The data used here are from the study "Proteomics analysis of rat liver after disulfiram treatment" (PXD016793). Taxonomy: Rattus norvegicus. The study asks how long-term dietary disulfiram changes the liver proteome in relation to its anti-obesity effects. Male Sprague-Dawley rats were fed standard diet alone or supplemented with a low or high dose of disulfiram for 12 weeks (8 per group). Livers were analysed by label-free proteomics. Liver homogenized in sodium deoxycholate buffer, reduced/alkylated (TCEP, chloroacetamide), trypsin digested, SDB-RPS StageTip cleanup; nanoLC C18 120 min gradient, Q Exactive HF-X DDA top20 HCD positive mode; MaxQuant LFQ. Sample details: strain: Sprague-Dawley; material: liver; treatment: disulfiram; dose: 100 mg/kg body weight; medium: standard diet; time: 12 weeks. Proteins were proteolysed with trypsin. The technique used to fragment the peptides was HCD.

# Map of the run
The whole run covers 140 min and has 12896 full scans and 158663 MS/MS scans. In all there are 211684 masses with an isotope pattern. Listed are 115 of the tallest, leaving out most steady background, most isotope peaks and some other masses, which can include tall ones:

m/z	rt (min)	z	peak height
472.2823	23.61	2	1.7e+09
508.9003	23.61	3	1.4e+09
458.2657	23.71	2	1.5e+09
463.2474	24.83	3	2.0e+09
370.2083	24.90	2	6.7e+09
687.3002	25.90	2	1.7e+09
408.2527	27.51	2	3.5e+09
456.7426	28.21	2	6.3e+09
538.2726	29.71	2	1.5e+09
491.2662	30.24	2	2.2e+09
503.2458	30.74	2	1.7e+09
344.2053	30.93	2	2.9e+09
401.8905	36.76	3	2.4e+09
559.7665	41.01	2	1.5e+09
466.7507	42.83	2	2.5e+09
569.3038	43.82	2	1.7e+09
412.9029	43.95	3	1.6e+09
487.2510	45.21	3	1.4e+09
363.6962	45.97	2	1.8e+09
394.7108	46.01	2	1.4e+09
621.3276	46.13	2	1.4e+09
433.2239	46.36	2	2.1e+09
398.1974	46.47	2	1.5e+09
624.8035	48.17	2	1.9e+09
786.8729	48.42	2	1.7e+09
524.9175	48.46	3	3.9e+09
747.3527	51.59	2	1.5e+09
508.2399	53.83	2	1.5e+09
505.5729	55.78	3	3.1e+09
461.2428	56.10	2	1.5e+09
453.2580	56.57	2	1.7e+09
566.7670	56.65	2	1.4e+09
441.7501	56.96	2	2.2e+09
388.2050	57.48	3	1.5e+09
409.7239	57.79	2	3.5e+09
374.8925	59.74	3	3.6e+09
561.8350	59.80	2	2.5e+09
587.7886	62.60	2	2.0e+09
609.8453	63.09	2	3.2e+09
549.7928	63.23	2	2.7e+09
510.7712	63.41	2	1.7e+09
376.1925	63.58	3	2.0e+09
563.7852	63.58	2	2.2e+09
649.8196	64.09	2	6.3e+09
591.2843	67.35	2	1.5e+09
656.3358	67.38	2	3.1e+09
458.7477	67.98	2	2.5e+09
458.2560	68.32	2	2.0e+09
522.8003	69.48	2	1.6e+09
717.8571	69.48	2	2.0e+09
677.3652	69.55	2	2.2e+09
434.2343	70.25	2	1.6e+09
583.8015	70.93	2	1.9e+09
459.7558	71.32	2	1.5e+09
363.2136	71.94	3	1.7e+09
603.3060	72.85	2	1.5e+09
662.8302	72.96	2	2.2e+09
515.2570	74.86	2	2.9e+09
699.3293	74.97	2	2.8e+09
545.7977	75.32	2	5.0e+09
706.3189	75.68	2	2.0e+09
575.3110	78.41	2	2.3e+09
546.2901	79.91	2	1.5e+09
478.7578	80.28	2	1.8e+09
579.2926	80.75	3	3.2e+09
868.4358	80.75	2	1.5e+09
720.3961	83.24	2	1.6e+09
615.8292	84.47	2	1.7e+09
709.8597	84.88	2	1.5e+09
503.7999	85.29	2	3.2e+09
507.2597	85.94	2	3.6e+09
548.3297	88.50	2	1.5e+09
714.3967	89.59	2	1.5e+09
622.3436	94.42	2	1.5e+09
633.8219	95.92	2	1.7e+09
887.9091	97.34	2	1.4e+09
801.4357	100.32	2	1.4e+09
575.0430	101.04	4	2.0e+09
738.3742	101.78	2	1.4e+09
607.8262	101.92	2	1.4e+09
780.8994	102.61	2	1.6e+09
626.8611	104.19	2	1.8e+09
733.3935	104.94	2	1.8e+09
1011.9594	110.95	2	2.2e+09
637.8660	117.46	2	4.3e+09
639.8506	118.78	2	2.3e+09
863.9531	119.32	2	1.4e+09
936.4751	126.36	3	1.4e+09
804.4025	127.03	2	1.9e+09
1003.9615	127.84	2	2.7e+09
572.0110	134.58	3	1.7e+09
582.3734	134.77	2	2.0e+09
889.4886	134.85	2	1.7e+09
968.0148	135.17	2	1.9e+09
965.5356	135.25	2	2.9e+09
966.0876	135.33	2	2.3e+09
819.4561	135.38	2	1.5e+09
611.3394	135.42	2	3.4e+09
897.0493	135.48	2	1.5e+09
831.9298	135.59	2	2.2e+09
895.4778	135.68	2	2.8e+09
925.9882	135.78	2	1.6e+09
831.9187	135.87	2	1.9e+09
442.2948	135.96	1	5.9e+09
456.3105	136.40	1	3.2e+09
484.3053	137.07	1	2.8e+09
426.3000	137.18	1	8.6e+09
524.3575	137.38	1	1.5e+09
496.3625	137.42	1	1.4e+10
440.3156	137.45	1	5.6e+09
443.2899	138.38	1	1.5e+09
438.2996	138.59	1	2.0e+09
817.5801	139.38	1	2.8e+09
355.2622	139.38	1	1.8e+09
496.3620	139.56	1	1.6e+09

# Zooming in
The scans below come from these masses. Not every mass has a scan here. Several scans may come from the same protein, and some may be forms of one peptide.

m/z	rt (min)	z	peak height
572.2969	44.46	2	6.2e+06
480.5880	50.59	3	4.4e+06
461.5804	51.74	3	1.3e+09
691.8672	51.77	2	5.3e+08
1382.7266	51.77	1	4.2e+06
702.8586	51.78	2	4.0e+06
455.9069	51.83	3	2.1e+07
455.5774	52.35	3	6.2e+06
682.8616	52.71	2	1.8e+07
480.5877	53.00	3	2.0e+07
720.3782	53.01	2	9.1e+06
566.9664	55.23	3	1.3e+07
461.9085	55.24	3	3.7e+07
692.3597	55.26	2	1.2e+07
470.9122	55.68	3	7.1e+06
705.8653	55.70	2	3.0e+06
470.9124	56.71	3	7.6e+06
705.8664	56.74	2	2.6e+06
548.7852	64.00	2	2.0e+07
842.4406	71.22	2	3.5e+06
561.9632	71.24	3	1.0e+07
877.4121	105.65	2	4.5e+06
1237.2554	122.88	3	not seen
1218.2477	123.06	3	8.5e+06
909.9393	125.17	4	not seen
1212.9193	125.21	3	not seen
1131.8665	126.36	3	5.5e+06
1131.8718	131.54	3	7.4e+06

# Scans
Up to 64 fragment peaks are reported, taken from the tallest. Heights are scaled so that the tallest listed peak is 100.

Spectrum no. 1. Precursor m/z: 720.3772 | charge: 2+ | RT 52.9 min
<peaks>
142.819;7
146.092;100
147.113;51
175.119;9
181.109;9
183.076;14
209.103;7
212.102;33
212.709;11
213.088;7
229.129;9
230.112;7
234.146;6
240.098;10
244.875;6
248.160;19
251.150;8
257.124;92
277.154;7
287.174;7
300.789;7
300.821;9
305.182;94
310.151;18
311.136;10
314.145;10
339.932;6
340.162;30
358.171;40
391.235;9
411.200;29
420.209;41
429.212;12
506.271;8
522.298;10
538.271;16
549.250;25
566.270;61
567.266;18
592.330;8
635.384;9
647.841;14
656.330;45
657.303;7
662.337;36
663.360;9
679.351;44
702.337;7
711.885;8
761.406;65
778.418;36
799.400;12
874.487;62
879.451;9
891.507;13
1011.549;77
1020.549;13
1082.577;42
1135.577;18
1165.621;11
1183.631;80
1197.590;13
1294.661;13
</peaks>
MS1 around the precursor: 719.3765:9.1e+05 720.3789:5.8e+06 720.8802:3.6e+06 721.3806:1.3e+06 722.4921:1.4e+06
Call: (cam)-AQTAHIVLEDGTK
Conf.: leaning
Fragment annotation: 147.113 y1; 248.160 y2; 305.182 y3; 420.209 y4; 549.250 y5; 662.337 y6; 761.406 y7; 874.487 y8; 1011.549 y9; 506.271 y9^2+; 1082.577 y10; 1183.631 y11; 257.124 b2; 358.171 b3; 429.212 b4; 566.270 b5; 679.351 b6; 778.418 b7; 891.507 b8; 1020.549 b9; 1135.577 b10; 287.174 y3-H2O; 1165.621 y11-H2O; 1294.661 y12-NH3; 647.841 y12-NH3^2+; 240.098 b2-NH3; 340.162 b3-H2O; 411.200 b4-H2O; 229.129 a2; 538.271 a5; 181.109 AH-CO internal; 209.103 AH internal; 212.102 QT-H2O internal; 230.112 QT internal; 251.150 HI internal; 310.151 TAH internal

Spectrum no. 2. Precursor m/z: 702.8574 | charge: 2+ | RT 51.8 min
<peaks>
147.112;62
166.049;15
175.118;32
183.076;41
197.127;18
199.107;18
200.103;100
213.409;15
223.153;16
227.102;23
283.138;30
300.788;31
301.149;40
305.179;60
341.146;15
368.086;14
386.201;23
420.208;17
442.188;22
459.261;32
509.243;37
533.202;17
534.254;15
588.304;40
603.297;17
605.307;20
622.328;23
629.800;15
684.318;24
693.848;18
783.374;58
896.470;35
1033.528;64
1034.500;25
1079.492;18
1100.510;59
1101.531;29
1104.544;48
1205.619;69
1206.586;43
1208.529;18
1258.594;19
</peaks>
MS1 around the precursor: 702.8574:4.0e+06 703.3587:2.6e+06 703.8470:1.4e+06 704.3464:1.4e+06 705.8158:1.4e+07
Call: AQTAHIVLEDGTK plus a sodium ion in place of a proton (+21.982 Da), site not determined
Conf.: fairly confident
Fragment annotation: 147.112 y1; 305.179 y3; 442.188 y4; 684.318 y6; 783.374 y7; 896.470 y8; 1033.528 y9; 1104.544 y10; 1205.619 y11; 200.103 b2; 301.149 b3; 509.243 b5; 622.328 b6; 1258.594 b12; 629.800 b12^2+; 183.076 b2-NH3; 283.138 b3-H2O; 605.307 b6-NH3; 693.848 precursor-H2O^2+

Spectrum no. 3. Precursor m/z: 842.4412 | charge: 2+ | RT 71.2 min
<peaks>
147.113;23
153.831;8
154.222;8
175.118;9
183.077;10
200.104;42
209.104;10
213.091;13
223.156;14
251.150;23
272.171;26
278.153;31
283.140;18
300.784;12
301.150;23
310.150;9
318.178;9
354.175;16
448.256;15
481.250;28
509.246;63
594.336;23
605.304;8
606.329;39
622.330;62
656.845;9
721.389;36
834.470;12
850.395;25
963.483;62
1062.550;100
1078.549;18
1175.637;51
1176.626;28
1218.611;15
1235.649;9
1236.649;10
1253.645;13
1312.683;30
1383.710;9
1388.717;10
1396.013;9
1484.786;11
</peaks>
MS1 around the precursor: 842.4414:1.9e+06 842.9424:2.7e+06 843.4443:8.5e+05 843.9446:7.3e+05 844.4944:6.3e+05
Against scan 2, this peptide measures about 279.17 Da heavier. Recurring here: scan 2's b2, b3, b5, b6 and y1. Moved by the same mass: that scan's y6 to 963.483 (y8 here), y7 to 1062.550 (y9 here), y8 to 1175.637 (y10 here), y9 to 1312.683 (y11 here), y10 to 1383.710 (y12 here).
Call: AQTAHIVLEDGTK(ac)MK
Conf.: fairly confident
Fragment annotation: 147.113 y1; 278.153 y2; 448.256 y3; 606.329 y5; 850.395 y7; 963.483 y8; 1062.550 y9; 1175.637 y10; 1312.683 y11; 656.845 y11^2+; 1383.710 y12; 1484.786 y13; 200.104 b2; 301.150 b3; 509.246 b5; 622.330 b6; 721.389 b7; 834.470 b8; 1078.549 b10; 183.077 b2-NH3; 283.140 b3-H2O; 354.175 b4-H2O; 605.304 b6-NH3; 1218.611 b12-H2O; 1388.717 b13-H2O; 481.250 a5; 594.336 a6; 209.104 AH internal; 223.156 HI-CO internal; 251.150 HI internal; 310.150 TAH internal

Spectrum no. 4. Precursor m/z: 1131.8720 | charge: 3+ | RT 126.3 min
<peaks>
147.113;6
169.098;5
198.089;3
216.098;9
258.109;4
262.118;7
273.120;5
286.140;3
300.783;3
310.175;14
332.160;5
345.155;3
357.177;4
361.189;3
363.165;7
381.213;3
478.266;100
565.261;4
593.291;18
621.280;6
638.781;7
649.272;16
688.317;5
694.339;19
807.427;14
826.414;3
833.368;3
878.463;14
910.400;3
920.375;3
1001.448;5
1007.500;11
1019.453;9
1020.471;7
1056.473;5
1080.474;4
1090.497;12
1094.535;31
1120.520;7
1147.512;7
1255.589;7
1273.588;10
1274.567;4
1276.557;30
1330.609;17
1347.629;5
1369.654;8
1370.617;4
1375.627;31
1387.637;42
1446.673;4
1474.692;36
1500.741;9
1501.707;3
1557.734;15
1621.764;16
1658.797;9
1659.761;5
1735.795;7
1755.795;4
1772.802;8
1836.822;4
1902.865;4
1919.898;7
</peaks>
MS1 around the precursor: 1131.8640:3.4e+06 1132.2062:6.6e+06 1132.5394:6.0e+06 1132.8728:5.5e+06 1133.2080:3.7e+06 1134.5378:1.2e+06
Call: no confident match

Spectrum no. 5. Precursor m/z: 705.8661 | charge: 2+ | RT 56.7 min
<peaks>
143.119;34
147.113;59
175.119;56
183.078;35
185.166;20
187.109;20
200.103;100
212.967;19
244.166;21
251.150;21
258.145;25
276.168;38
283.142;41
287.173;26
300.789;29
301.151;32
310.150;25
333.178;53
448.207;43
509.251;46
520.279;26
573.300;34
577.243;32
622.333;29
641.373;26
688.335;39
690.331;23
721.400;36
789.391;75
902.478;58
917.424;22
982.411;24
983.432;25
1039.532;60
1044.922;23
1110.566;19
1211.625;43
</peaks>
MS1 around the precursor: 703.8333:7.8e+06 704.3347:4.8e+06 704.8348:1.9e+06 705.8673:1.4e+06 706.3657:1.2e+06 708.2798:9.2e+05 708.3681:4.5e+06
Compared with scan 2, the neutral mass is about 6.02 Da heavier. Recurring here: that scan's b2, b3, b5, b6 and y1. Moved by the same mass: that scan's y4 to 448.207, y6 to 690.331, y7 to 789.391, y8 to 902.478, y9 to 1039.532.
Call: AQTAHIVLEDGT(fo)K
Conf.: fairly confident
Fragment annotation: 147.113 y1; 333.178 y3; 448.207 y4; 577.243 y5; 690.331 y6; 789.391 y7; 902.478 y8; 1039.532 y9; 520.279 y9^2+; 1110.566 y10; 1211.625 y11; 200.103 b2; 301.151 b3; 509.251 b5; 622.333 b6; 721.400 b7; 258.145 y2-H2O; 183.078 b2-NH3; 283.142 b3-H2O; 251.150 HI internal; 310.150 TAH internal

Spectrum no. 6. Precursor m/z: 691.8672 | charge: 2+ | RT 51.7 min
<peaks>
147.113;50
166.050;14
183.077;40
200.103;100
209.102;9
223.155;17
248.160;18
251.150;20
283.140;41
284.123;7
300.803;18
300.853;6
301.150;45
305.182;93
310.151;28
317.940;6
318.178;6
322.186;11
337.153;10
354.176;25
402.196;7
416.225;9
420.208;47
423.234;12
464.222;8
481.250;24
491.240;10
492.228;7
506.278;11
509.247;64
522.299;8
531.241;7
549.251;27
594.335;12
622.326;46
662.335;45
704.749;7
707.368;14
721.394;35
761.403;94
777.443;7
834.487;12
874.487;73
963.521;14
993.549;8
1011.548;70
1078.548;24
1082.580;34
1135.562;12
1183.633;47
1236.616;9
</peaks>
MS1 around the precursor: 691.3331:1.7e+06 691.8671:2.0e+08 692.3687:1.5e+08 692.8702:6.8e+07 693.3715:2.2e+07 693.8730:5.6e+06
Relative to scan 2, this peptide measures about 21.98 Da lighter. Recurring here: that scan's b2, b3, b5, b6, y1 and y3. Shifted by that mass: scan 2's b12 to 1236.616, y4 to 420.208, y6 to 662.335, y7 to 761.403, y8 to 874.487.
Call: AQTAHIVLEDGTK
Conf.: confident
Fragment annotation: 147.113 y1; 248.160 y2; 305.182 y3; 420.208 y4; 549.251 y5; 662.335 y6; 761.403 y7; 874.487 y8; 1011.548 y9; 506.278 y9^2+; 1082.580 y10; 1183.633 y11; 200.103 b2; 301.150 b3; 509.247 b5; 622.326 b6; 721.394 b7; 834.487 b8; 963.521 b9; 1078.548 b10; 1135.562 b11; 1236.616 b12; 402.196 y4-H2O; 531.241 y5-H2O; 993.549 y9-H2O; 183.077 b2-NH3; 283.140 b3-H2O; 284.123 b3-NH3; 354.176 b4-H2O; 491.240 b5-H2O; 492.228 b5-NH3; 481.250 a5; 594.335 a6; 209.102 AH internal; 223.155 HI-CO internal; 251.150 HI internal; 310.151 TAH internal; 322.186 AHI internal; 423.234 TAHI internal

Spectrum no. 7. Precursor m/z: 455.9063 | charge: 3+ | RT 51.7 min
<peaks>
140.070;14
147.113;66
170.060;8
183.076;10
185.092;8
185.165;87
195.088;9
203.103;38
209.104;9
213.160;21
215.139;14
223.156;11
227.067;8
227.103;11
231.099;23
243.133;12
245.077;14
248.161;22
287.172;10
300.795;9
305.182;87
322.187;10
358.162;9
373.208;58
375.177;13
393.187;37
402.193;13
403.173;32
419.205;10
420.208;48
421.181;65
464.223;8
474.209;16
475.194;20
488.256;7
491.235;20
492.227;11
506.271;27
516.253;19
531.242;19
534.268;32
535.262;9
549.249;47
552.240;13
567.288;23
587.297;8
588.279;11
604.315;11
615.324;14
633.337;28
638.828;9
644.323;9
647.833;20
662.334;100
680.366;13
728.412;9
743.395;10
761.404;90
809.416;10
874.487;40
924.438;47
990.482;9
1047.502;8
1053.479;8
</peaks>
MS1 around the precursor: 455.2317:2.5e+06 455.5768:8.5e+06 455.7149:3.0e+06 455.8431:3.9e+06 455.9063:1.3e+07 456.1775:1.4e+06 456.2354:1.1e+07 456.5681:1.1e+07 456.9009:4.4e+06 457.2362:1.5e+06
Relative to scan 6, the neutral mass is about 17.02 Da lighter. Shared peaks include scan 6's y2, y3, y4, y5, y6, y7, y8 and y9^2+. Shifted by that mass: scan 6's b2 to 183.076.
Call: AQ(-nh3)TAHIVLEDGTK
Conf.: leaning
Fragment annotation: 147.113 y1; 248.161 y2; 305.182 y3; 420.208 y4; 549.249 y5; 662.334 y6; 761.404 y7; 874.487 y8; 506.271 y9^2+; 647.833 y12^2+; 183.076 b2; 287.172 y3-H2O; 402.193 y4-H2O; 531.242 y5-H2O; 644.323 y6-H2O; 743.395 y7-H2O; 638.828 y12-H2O^2+; 474.209 b5-H2O; 475.194 b5-NH3; 587.297 b6-H2O; 588.279 b6-NH3; 185.165 IV-CO internal; 209.104 AH internal; 213.160 IV internal; 215.139 LE-CO internal; 227.067 ED-H2O internal; 243.133 LE internal; 245.077 ED internal; 322.187 AHI internal; 358.162 LED internal; 421.181 Q(-nh3)TAH internal

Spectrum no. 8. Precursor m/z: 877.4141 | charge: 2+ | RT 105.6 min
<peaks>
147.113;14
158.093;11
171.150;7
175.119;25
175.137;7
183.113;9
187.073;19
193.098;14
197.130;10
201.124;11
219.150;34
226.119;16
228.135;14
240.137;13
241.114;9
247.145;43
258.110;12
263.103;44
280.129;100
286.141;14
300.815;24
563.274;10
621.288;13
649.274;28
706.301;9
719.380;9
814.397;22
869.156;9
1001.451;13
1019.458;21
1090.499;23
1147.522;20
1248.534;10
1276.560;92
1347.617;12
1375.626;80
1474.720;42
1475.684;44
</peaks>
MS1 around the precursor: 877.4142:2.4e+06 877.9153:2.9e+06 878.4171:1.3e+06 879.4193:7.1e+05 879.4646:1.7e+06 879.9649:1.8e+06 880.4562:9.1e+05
Call: GYSFGHPSSVAGEVVFN
Conf.: fairly confident
Fragment annotation: 280.129 y2; 649.274 b6; 1019.458 b10; 1090.499 b11; 1147.522 b12; 1276.560 b13; 1375.626 b14; 263.103 y2-NH3; 1001.451 b10-H2O; 193.098 a2; 187.073 GE internal; 219.150 VF-CO internal; 228.135 VAG internal; 247.145 VF internal; 258.110 AGE internal; 286.141 GEV internal

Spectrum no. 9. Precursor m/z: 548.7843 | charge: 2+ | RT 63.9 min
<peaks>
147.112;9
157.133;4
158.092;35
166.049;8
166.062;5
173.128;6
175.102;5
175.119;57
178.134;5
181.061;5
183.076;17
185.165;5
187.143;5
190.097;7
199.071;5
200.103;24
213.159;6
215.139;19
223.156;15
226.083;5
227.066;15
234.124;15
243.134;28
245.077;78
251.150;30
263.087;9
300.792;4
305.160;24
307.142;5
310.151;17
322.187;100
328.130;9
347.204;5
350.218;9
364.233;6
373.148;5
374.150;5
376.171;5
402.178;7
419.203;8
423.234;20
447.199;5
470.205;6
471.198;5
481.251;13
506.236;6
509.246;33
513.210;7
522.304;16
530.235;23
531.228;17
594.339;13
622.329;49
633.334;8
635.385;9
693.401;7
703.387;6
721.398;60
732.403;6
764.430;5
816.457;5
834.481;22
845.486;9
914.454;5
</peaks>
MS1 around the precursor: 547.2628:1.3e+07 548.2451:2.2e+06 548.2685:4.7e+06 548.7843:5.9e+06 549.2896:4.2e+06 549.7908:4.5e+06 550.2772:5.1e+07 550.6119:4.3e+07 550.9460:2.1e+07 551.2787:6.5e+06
Against scan 6, this peptide measures about 286.17 Da lighter. Recurring here: that scan's b2, b5, b6, b7 and b8. Moved by the same mass: scan 6's y5 to 263.087 (y2 here), y6 to 376.171 (y3 here).
Call: AQTAHIVLED
Conf.: confident
Fragment annotation: 263.087 y2; 376.171 y3; 200.103 b2; 509.246 b5; 622.329 b6; 721.398 b7; 834.481 b8; 245.077 y2-H2O; 183.076 b2-NH3; 703.387 b7-H2O; 481.251 a5; 594.339 a6; 693.401 a7; 310.151 TAH internal; 322.187 AHI internal; 350.218 HIV internal; 423.234 TAHI internal

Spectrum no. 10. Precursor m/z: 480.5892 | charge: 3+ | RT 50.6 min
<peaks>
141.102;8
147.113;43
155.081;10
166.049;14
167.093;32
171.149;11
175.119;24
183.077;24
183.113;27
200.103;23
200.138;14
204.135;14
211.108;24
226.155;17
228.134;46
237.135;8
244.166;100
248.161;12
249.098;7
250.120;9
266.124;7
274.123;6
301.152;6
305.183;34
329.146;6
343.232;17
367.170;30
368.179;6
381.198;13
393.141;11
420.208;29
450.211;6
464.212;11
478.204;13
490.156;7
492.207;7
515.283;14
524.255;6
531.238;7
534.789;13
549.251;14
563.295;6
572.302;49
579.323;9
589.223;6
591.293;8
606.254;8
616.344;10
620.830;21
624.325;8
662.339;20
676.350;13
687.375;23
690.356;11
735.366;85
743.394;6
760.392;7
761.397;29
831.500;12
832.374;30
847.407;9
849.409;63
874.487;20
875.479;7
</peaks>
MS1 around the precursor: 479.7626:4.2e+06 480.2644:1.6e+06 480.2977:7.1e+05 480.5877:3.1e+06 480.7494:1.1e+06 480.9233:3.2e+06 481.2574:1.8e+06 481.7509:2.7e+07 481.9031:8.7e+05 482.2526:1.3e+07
Relative to scan 6, this peptide measures about 57.03 Da heavier. Recurring here: scan 6's y1, y2, y3, y4, y5, y6, y7 and y8. Shifted by that mass, divided by the ion's charge: that scan's y9^2+ to 534.789.
Call: AQTAH(cam)IVLEDGTK
Conf.: leaning
Fragment annotation: 147.113 y1; 248.161 y2; 305.183 y3; 420.208 y4; 549.251 y5; 662.339 y6; 761.397 y7; 874.487 y8; 534.789 y9^2+; 620.830 y11^2+; 200.103 b2; 301.152 b3; 531.238 y5-H2O; 266.124 y5-H2O^2+; 743.394 y7-H2O; 676.350 y12-NH3^2+; 183.077 b2-NH3; 367.170 TAH(cam) internal

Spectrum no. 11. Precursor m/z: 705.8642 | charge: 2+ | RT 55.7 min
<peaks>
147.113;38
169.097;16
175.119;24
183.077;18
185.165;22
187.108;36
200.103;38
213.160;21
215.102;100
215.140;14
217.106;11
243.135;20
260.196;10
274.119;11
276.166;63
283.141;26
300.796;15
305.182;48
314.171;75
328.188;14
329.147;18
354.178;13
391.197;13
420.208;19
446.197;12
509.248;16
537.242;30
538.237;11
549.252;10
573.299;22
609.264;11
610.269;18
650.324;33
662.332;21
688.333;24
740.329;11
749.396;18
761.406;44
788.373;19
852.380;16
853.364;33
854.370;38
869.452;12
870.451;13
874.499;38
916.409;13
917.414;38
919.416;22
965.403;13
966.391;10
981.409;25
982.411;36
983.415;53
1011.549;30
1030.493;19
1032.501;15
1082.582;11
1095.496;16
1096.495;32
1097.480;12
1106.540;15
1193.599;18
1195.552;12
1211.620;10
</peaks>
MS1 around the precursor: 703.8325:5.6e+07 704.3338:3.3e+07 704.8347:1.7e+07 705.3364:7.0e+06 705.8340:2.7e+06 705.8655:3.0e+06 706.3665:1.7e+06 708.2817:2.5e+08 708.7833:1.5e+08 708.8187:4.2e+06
Same precursor as scan 5. A modification may sit on another residue here, which would move the fragments between the two sites. The peaks in common include that scan's b2, y1 and y11.
Call: AQT(fo)AHIVLEDGTK
Conf.: fairly confident
Fragment annotation: 147.113 y1; 305.182 y3; 420.208 y4; 549.252 y5; 662.332 y6; 761.406 y7; 874.499 y8; 1011.549 y9; 1082.582 y10; 1211.620 y11; 200.103 b2; 329.147 b3; 537.242 b5; 650.324 b6; 749.396 b7; 1106.540 b10; 183.077 b2-NH3; 509.248 a5

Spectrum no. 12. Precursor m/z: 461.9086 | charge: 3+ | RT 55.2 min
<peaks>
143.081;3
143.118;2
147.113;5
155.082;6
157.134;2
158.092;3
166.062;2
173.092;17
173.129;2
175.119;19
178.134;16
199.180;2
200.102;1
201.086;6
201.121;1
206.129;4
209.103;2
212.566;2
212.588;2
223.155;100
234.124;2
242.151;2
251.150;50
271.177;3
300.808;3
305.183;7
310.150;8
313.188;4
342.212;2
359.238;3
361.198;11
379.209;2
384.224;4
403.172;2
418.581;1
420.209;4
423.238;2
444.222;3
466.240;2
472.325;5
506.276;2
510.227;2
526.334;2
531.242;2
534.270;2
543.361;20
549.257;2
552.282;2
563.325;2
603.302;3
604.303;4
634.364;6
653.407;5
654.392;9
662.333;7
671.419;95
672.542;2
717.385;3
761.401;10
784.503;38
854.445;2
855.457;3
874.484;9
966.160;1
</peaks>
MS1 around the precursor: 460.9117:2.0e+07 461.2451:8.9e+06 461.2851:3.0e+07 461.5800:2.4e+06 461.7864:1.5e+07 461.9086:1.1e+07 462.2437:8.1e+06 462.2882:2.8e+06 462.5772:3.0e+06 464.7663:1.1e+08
Relative to scan 6, this peptide measures about 0.98 Da heavier. Shared peaks include that scan's y1, y3, y4, y5, y6, y7, y8 and y9^2+. Shifted by that mass: scan 6's b2 to 201.086, b5 to 510.227.
Call: AQ(deam)TAHIVLEDGTK
Conf.: fairly confident
Fragment annotation: 147.113 y1; 305.183 y3; 420.209 y4; 549.257 y5; 662.333 y6; 761.401 y7; 874.484 y8; 506.276 y9^2+; 201.086 b2; 510.227 b5; 531.242 y5-H2O; 173.092 a2

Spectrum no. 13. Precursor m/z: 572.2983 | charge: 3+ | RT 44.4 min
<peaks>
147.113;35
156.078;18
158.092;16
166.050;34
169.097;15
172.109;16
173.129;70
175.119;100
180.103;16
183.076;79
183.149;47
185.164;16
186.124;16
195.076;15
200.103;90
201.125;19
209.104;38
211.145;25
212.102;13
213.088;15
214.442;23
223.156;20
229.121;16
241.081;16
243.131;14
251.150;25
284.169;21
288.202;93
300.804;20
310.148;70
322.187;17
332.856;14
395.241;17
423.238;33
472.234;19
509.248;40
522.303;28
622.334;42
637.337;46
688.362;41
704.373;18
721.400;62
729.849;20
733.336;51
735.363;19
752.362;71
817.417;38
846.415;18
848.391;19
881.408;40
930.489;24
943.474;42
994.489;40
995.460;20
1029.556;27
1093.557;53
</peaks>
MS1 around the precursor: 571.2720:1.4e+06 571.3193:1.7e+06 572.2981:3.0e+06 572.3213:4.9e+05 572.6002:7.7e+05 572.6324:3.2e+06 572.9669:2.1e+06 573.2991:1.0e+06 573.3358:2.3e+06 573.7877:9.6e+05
Compared with scan 3, the neutral mass is about 31.01 Da heavier. Shared peaks include that scan's b2, b5, b6, b7 and y1. Shifted by that mass: scan 3's y5 to 637.337, y7 to 881.408, y8 to 994.489, y9 to 1093.557.
Call: AQTAHIVLEDGTK(cam)M(ox)K
Conf.: tentative
Other candidates: AQTAHIVLEDGTKM(ox)K(cam) - doubtful
The fragments leave the site open.
Fragment annotation, taking the likeliest candidate: 147.113 y1; 637.337 y5; 752.362 y6; 881.408 y7; 994.489 y8; 1093.557 y9; 200.103 b2; 509.248 b5; 622.334 b6; 721.400 b7; 688.362 y6-CH4SO; 930.489 y8-CH4SO; 1029.556 y9-CH4SO; 183.076 b2-NH3; 704.373 b7-NH3; 172.109 a2; 322.187 AHI internal; 423.238 TAHI internal

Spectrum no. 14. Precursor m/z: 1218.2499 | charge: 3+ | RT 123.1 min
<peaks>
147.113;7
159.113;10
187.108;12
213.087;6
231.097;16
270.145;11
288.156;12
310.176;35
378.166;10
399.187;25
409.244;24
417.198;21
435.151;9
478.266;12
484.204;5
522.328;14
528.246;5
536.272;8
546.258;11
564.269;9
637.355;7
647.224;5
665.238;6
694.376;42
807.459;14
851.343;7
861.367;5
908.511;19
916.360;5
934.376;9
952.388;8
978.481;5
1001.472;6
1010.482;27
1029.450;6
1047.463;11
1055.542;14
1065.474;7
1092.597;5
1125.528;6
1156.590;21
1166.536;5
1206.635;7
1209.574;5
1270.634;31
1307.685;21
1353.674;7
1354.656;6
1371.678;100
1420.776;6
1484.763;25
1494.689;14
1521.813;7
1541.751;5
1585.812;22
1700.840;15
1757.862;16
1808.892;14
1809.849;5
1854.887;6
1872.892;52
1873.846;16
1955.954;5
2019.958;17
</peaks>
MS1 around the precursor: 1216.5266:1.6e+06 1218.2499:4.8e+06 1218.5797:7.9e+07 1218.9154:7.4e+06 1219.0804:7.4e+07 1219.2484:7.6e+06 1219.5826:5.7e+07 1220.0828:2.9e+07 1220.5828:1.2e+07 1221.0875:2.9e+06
Call: M(ox)KGYSFGHPSSVAGEVVFNTGLGGYSEALTDPAYK
Conf.: tentative
Fragment annotation: 147.113 y1; 310.176 y2; 478.266 y4; 1541.751 y15

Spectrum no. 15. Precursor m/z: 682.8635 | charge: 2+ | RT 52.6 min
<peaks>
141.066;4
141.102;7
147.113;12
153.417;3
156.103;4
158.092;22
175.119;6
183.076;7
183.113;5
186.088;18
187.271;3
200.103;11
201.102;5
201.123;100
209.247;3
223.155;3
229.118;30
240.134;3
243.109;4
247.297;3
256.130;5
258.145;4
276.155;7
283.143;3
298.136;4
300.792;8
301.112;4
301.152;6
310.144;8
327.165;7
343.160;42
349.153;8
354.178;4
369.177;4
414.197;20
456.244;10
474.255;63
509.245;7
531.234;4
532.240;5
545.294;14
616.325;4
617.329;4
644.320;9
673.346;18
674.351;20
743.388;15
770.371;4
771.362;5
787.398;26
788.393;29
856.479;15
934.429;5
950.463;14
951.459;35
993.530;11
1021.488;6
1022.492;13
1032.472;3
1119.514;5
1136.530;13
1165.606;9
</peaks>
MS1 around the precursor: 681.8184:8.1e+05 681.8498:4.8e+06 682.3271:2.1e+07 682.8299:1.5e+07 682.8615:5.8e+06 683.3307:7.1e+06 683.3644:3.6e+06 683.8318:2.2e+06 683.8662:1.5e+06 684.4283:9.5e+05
Call: AQTAHIVLED(-h2o)GTK
Conf.: tentative
Other candidates: AQTAHIVLEDGT(-h2o)K - doubtful; AQTAHIVLE(-h2o)DGTK - doubtful
The fragments leave the site open.
Fragment annotation, taking the likeliest candidate: 147.113 y1; 531.234 y5; 644.320 y6; 743.388 y7; 856.479 y8; 993.530 y9; 1165.606 y11; 200.103 b2; 301.152 b3; 509.245 b5; 183.076 b2-NH3; 283.143 b3-H2O; 354.178 b4-H2O; 674.351 precursor-NH3^2+

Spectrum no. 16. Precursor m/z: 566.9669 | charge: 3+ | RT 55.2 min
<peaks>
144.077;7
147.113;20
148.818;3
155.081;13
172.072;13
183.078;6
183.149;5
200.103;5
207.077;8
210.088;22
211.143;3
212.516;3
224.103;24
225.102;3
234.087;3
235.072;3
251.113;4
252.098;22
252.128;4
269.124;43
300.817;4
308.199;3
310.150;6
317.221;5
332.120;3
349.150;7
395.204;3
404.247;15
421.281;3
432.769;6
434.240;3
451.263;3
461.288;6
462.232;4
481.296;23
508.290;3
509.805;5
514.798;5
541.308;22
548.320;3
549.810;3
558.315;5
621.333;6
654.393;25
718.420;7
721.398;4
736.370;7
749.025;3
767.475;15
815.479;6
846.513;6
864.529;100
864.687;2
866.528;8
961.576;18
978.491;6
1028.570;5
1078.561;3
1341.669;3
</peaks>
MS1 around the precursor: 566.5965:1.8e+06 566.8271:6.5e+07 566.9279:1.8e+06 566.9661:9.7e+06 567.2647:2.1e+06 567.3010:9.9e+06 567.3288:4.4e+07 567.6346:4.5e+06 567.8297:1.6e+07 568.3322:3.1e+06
Call: AQTAHIVLEDGTK(cam)MK
Conf.: doubtful
Fragment annotation: 147.113 y1; 621.333 y5; 736.370 y6; 978.491 y8; 200.103 b2; 721.398 b7; 1078.561 b10; 183.078 b2-NH3

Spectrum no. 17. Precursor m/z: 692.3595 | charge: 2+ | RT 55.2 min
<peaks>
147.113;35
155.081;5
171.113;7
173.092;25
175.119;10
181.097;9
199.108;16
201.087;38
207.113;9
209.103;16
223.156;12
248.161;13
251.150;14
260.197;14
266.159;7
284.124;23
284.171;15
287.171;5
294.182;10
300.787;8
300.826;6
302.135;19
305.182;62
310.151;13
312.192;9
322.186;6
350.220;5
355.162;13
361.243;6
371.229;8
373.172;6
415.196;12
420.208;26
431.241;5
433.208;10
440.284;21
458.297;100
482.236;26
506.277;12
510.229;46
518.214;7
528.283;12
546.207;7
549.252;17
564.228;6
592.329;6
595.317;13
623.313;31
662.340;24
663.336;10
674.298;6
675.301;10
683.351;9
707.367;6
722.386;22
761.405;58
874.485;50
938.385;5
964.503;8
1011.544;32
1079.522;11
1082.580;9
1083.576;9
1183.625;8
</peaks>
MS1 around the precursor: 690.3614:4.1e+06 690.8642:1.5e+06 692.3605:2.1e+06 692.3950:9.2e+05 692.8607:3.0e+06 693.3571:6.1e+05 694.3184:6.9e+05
Same neutral mass as scan 12, at another charge and at about the same time. The peaks in common include scan 12's y1, y3, y4, y5, y6, y7, y8 and y9^2+.
Call: AQ(deam)TAHIVLEDGTK
Conf.: confident
Fragment annotation: 147.113 y1; 248.161 y2; 305.182 y3; 420.208 y4; 549.252 y5; 662.340 y6; 761.405 y7; 874.485 y8; 1011.544 y9; 506.277 y9^2+; 1082.580 y10; 1183.625 y11; 201.087 b2; 302.135 b3; 373.172 b4; 510.229 b5; 623.313 b6; 722.386 b7; 964.503 b9; 1079.522 b10; 287.171 y3-H2O; 284.124 b3-H2O; 355.162 b4-H2O; 173.092 a2; 482.236 a5; 595.317 a6; 683.351 precursor-H2O^2+; 209.103 AH internal; 223.156 HI-CO internal; 251.150 HI internal; 310.151 TAH internal; 322.186 AHI internal; 350.220 HIV internal; 1083.576 y10 iso1

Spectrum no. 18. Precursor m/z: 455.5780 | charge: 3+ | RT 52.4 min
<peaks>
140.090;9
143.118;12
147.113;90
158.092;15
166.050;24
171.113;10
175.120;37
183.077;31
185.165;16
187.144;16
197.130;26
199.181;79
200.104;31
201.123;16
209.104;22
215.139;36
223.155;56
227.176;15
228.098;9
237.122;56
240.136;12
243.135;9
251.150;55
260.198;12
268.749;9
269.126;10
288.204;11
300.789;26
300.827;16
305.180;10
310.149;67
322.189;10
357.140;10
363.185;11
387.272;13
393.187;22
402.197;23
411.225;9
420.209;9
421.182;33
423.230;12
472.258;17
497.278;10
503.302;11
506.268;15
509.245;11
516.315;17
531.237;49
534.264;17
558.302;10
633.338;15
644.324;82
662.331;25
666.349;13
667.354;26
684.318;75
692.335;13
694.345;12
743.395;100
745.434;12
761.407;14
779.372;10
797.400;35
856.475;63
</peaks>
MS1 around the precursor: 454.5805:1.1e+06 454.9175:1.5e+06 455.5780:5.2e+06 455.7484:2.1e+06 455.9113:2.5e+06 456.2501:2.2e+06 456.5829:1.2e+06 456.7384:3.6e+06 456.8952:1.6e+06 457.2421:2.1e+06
Call: unknown

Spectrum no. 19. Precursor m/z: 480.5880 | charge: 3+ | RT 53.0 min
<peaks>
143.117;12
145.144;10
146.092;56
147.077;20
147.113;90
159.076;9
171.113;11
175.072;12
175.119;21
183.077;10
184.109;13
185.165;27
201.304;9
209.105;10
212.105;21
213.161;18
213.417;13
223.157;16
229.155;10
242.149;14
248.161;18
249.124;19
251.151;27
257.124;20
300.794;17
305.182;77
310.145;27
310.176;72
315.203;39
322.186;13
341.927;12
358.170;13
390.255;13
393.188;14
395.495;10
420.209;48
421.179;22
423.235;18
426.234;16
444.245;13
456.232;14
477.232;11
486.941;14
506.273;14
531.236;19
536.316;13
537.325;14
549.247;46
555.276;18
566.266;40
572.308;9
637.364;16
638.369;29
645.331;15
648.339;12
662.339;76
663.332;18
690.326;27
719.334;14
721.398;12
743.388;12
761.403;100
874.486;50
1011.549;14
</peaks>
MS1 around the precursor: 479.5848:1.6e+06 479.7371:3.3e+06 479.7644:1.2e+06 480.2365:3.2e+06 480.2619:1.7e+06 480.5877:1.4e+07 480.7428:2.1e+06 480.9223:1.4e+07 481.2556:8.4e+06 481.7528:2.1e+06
Compared with scan 6, this peptide measures about 57.02 Da heavier. Shared peaks include that scan's y3, y4, y5, y6, y7, y8, y9 and y9^2+. Shifted by that mass: scan 6's b2 to 257.124, b3 to 358.170, b5 to 566.266.
Call: (cam)-AQTAHIVLEDGTK
Conf.: leaning
Fragment annotation: 147.113 y1; 248.161 y2; 305.182 y3; 420.209 y4; 549.247 y5; 662.339 y6; 761.403 y7; 874.486 y8; 1011.549 y9; 506.273 y9^2+; 257.124 b2; 358.170 b3; 566.266 b5; 531.236 y5-H2O; 743.388 y7-H2O; 159.076 GT internal; 185.165 IV-CO internal; 213.161 IV internal; 223.157 HI-CO internal; 251.151 HI internal; 322.186 AHI internal; 423.235 TAHI internal

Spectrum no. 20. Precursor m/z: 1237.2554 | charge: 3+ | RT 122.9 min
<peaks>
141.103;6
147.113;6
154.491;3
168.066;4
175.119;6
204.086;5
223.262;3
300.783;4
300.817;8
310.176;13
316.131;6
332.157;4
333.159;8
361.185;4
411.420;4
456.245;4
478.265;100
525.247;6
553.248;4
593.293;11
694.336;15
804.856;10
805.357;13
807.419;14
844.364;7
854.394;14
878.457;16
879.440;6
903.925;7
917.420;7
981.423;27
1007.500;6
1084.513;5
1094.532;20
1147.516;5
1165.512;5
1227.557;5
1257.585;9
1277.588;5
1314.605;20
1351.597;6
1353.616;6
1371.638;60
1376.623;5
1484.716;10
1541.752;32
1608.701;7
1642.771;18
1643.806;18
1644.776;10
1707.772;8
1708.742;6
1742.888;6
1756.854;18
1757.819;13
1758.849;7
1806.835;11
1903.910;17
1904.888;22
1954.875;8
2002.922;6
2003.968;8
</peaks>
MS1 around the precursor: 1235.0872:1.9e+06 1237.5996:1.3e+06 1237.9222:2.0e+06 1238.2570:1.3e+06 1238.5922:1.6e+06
Call: M(ox)K(cam)GYSFGHPSSVAGEVVFNTGLGGYSEALTDPAYK
Conf.: tentative
Other candidates: (cam)-M(ox)KGYSFGHPSSVAGEVVFNTGLGGYSEALTDPAYK - doubtful
The fragments leave the site open.
Fragment annotation, taking the likeliest candidate: 147.113 y1; 310.176 y2; 478.265 y4; 593.293 y5; 694.336 y6; 807.419 y7; 878.457 y8; 1007.500 y9; 1094.532 y10; 1257.585 y11; 1314.605 y12; 1371.638 y13; 1484.716 y14; 1541.752 y15; 1642.771 y16; 1756.854 y17; 1903.910 y18; 333.159 b2; 553.248 b4; 844.364 b7; 981.423 b8; 1165.512 b10; 1351.597 b12; 1608.701 b15; 804.856 b15^2+; 1707.772 b16; 854.394 b16^2+; 1806.835 b17; 903.925 b17^2+; 1353.616 y13-H2O; 316.131 b2-NH3; 917.420 b8-CH4SO; 1147.516 b10-H2O; 525.247 a4; 332.157 PAY internal; 361.185 VFN internal; 805.357 b15^2+ iso1

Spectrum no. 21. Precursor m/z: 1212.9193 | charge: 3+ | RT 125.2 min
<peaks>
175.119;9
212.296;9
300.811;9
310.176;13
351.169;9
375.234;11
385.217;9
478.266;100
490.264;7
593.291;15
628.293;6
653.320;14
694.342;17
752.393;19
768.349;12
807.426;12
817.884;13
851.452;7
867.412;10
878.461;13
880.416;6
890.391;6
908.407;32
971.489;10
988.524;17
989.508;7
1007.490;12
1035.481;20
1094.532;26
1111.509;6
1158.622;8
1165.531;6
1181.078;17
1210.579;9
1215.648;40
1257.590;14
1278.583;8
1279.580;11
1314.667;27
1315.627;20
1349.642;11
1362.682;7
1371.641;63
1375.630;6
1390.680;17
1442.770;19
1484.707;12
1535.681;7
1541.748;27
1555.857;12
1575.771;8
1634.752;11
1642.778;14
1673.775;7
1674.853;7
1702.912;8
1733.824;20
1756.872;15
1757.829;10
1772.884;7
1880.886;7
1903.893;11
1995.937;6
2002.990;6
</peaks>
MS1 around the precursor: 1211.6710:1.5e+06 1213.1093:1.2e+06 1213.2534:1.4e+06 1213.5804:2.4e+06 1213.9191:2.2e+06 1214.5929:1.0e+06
Call: MKGYSFGHPSSVAGEVVFNTGLGGYSEALTDPAYK
Conf.: confident
Fragment annotation: 310.176 y2; 478.266 y4; 593.291 y5; 694.342 y6; 807.426 y7; 878.461 y8; 1007.490 y9; 1094.532 y10; 1257.590 y11; 1371.641 y13; 1484.707 y14; 1541.748 y15; 1642.778 y16; 1756.872 y17; 1903.893 y18; 2002.990 y19; 908.407 b8; 1278.583 b12; 1349.642 b13; 1535.681 b15; 768.349 b15^2+; 1634.752 b16; 817.884 b16^2+; 1733.824 b17; 867.412 b17^2+; 1880.886 b18; 1315.627 b26^2+; 989.508 y9-H2O; 890.391 b8-H2O; 880.416 a8; 1279.580 b12 iso1
Looks chimeric with: YGQSTGEFLQVGGIHVVYDISR (2+, m/z 1213.12): 175.119 y1; 375.234 y3; 490.264 y4; 653.320 y5; 752.393 y6; 988.524 y8; 1111.509 b10; 1158.622 y10; 1215.648 y11; 1442.770 y13; 1555.857 y14; 1702.912 y15; 1772.884 b17

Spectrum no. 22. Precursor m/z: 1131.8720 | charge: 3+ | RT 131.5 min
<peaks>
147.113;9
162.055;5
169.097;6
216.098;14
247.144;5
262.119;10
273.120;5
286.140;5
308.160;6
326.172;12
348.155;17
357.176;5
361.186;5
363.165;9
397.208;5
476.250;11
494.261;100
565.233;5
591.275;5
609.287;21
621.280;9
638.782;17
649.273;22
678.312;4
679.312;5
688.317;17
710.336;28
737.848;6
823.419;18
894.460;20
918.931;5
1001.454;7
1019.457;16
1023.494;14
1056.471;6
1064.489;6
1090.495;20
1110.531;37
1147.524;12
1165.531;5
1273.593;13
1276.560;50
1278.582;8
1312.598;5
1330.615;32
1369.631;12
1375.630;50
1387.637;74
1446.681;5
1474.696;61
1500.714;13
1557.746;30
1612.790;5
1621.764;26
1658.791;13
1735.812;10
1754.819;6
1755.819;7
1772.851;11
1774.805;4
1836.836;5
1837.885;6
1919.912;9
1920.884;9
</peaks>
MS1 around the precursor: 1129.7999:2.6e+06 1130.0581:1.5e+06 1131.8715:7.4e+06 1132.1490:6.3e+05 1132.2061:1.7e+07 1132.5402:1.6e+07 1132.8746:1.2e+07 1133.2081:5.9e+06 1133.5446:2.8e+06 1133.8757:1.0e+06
Call: unidentified

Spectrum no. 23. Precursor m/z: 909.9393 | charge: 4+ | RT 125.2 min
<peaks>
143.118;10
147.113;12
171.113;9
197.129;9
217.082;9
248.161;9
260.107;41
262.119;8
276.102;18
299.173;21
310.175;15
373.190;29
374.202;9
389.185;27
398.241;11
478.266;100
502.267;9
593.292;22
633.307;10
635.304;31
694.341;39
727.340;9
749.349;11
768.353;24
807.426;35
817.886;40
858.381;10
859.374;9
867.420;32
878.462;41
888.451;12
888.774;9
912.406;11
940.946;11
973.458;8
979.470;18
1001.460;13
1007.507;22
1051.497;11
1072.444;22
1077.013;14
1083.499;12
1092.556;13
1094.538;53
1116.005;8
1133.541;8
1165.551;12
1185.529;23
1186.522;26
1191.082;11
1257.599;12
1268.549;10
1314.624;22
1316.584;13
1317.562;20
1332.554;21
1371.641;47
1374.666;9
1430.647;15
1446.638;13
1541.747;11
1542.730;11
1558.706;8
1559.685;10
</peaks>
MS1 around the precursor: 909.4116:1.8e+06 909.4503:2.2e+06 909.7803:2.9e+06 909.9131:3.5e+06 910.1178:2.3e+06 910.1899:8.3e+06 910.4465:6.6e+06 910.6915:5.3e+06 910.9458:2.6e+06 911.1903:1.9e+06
The same neutral mass as scan 21, in a different charge state and at about the same time. The peaks in common include that scan's y6, y7, y8, y9, y10, y11, y13 and y15.
Call: MKGYSFGHPSSVAGEVVFNTGLGGYSEALTDPAYK
Conf.: confident
Fragment annotation: 147.113 y1; 310.175 y2; 478.266 y4; 593.292 y5; 694.341 y6; 807.426 y7; 878.462 y8; 1007.507 y9; 1094.538 y10; 1257.599 y11; 1314.624 y12; 1371.641 y13; 1541.747 y15; 768.353 b15^2+; 817.886 b16^2+; 867.420 b17^2+; 940.946 b18^2+; 1077.013 b21^2+; 143.118 VA-CO internal; 171.113 VA internal; 217.082 SE internal; 262.119 FN internal
Looks chimeric with: MQLIM(ox)LC(cam)YNPDFEK (2+, m/z 909.41): 260.107 b2; 373.190 b3; 633.307 b5; 635.304 y5; 749.349 y6; 912.406 y7; 1072.444 y8; 1185.529 y9; 1332.554 y10

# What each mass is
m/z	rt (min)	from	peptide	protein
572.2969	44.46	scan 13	AQTAHIVLEDGTK(cam)M(ox)K (uncertain)	Cps1, if the peptide is right
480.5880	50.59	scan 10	AQTAH(cam)IVLEDGTK (uncertain)	Cps1, if the peptide is right
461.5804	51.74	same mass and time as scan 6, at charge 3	AQTAHIVLEDGTK	Cps1
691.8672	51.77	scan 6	AQTAHIVLEDGTK	Cps1
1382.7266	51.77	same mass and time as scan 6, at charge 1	AQTAHIVLEDGTK	Cps1
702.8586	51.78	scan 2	AQTAHIVLEDGTK with a sodium ion in place of a proton (+21.982 Da) (unlocalised)	Cps1
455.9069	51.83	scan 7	AQ(-nh3)TAHIVLEDGTK (uncertain)	Cps1, if the peptide is right
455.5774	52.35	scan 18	no label	-
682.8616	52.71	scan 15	AQTAHIVLED(-h2o)GTK (site uncertain)	Cps1
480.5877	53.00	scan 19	(cam)-AQTAHIVLEDGTK (uncertain)	Cps1, if the peptide is right
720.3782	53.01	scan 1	(cam)-AQTAHIVLEDGTK (uncertain)	Cps1, if the peptide is right
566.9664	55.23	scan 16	AQTAHIVLEDGTK(cam)MK (only a guess)	Cps1, if the peptide is right
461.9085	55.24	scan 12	AQ(deam)TAHIVLEDGTK	Cps1
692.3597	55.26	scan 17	AQ(deam)TAHIVLEDGTK	Cps1
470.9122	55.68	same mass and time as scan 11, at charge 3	AQT(fo)AHIVLEDGTK	Cps1
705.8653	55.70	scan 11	AQT(fo)AHIVLEDGTK	Cps1
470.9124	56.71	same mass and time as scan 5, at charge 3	AQTAHIVLEDGT(fo)K	Cps1
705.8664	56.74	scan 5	AQTAHIVLEDGT(fo)K	Cps1
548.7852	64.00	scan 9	AQTAHIVLED	Cps1
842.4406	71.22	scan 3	AQTAHIVLEDGTK(ac)MK	Cps1
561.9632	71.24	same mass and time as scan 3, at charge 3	AQTAHIVLEDGTK(ac)MK	Cps1
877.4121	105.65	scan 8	GYSFGHPSSVAGEVVFN	Cps1
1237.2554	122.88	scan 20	M(ox)K(cam)GYSFGHPSSVAGEVVFNTGLGGYSEALTDPAYK (uncertain)	Cps1, if the peptide is right
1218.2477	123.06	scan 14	M(ox)KGYSFGHPSSVAGEVVFNTGLGGYSEALTDPAYK (uncertain)	Cps1, if the peptide is right
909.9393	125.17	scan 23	MKGYSFGHPSSVAGEVVFNTGLGGYSEALTDPAYK	Cps1
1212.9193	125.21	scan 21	MKGYSFGHPSSVAGEVVFNTGLGGYSEALTDPAYK	Cps1
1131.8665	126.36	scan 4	no label	-
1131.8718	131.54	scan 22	no label	-

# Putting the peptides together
- Scans 2, 3, 5, 6, 8, 9, 11, 12, 15, 17, 21 and 23: 5 peptides of Carbamoyl-phosphate synthase [ammonia], mitochondrial (Cps1, P07756). These scans cover residues 43-90 of its 1500 residues. Scans 1, 7, 10, 13, 14, 16, 19 and 20 may belong here too.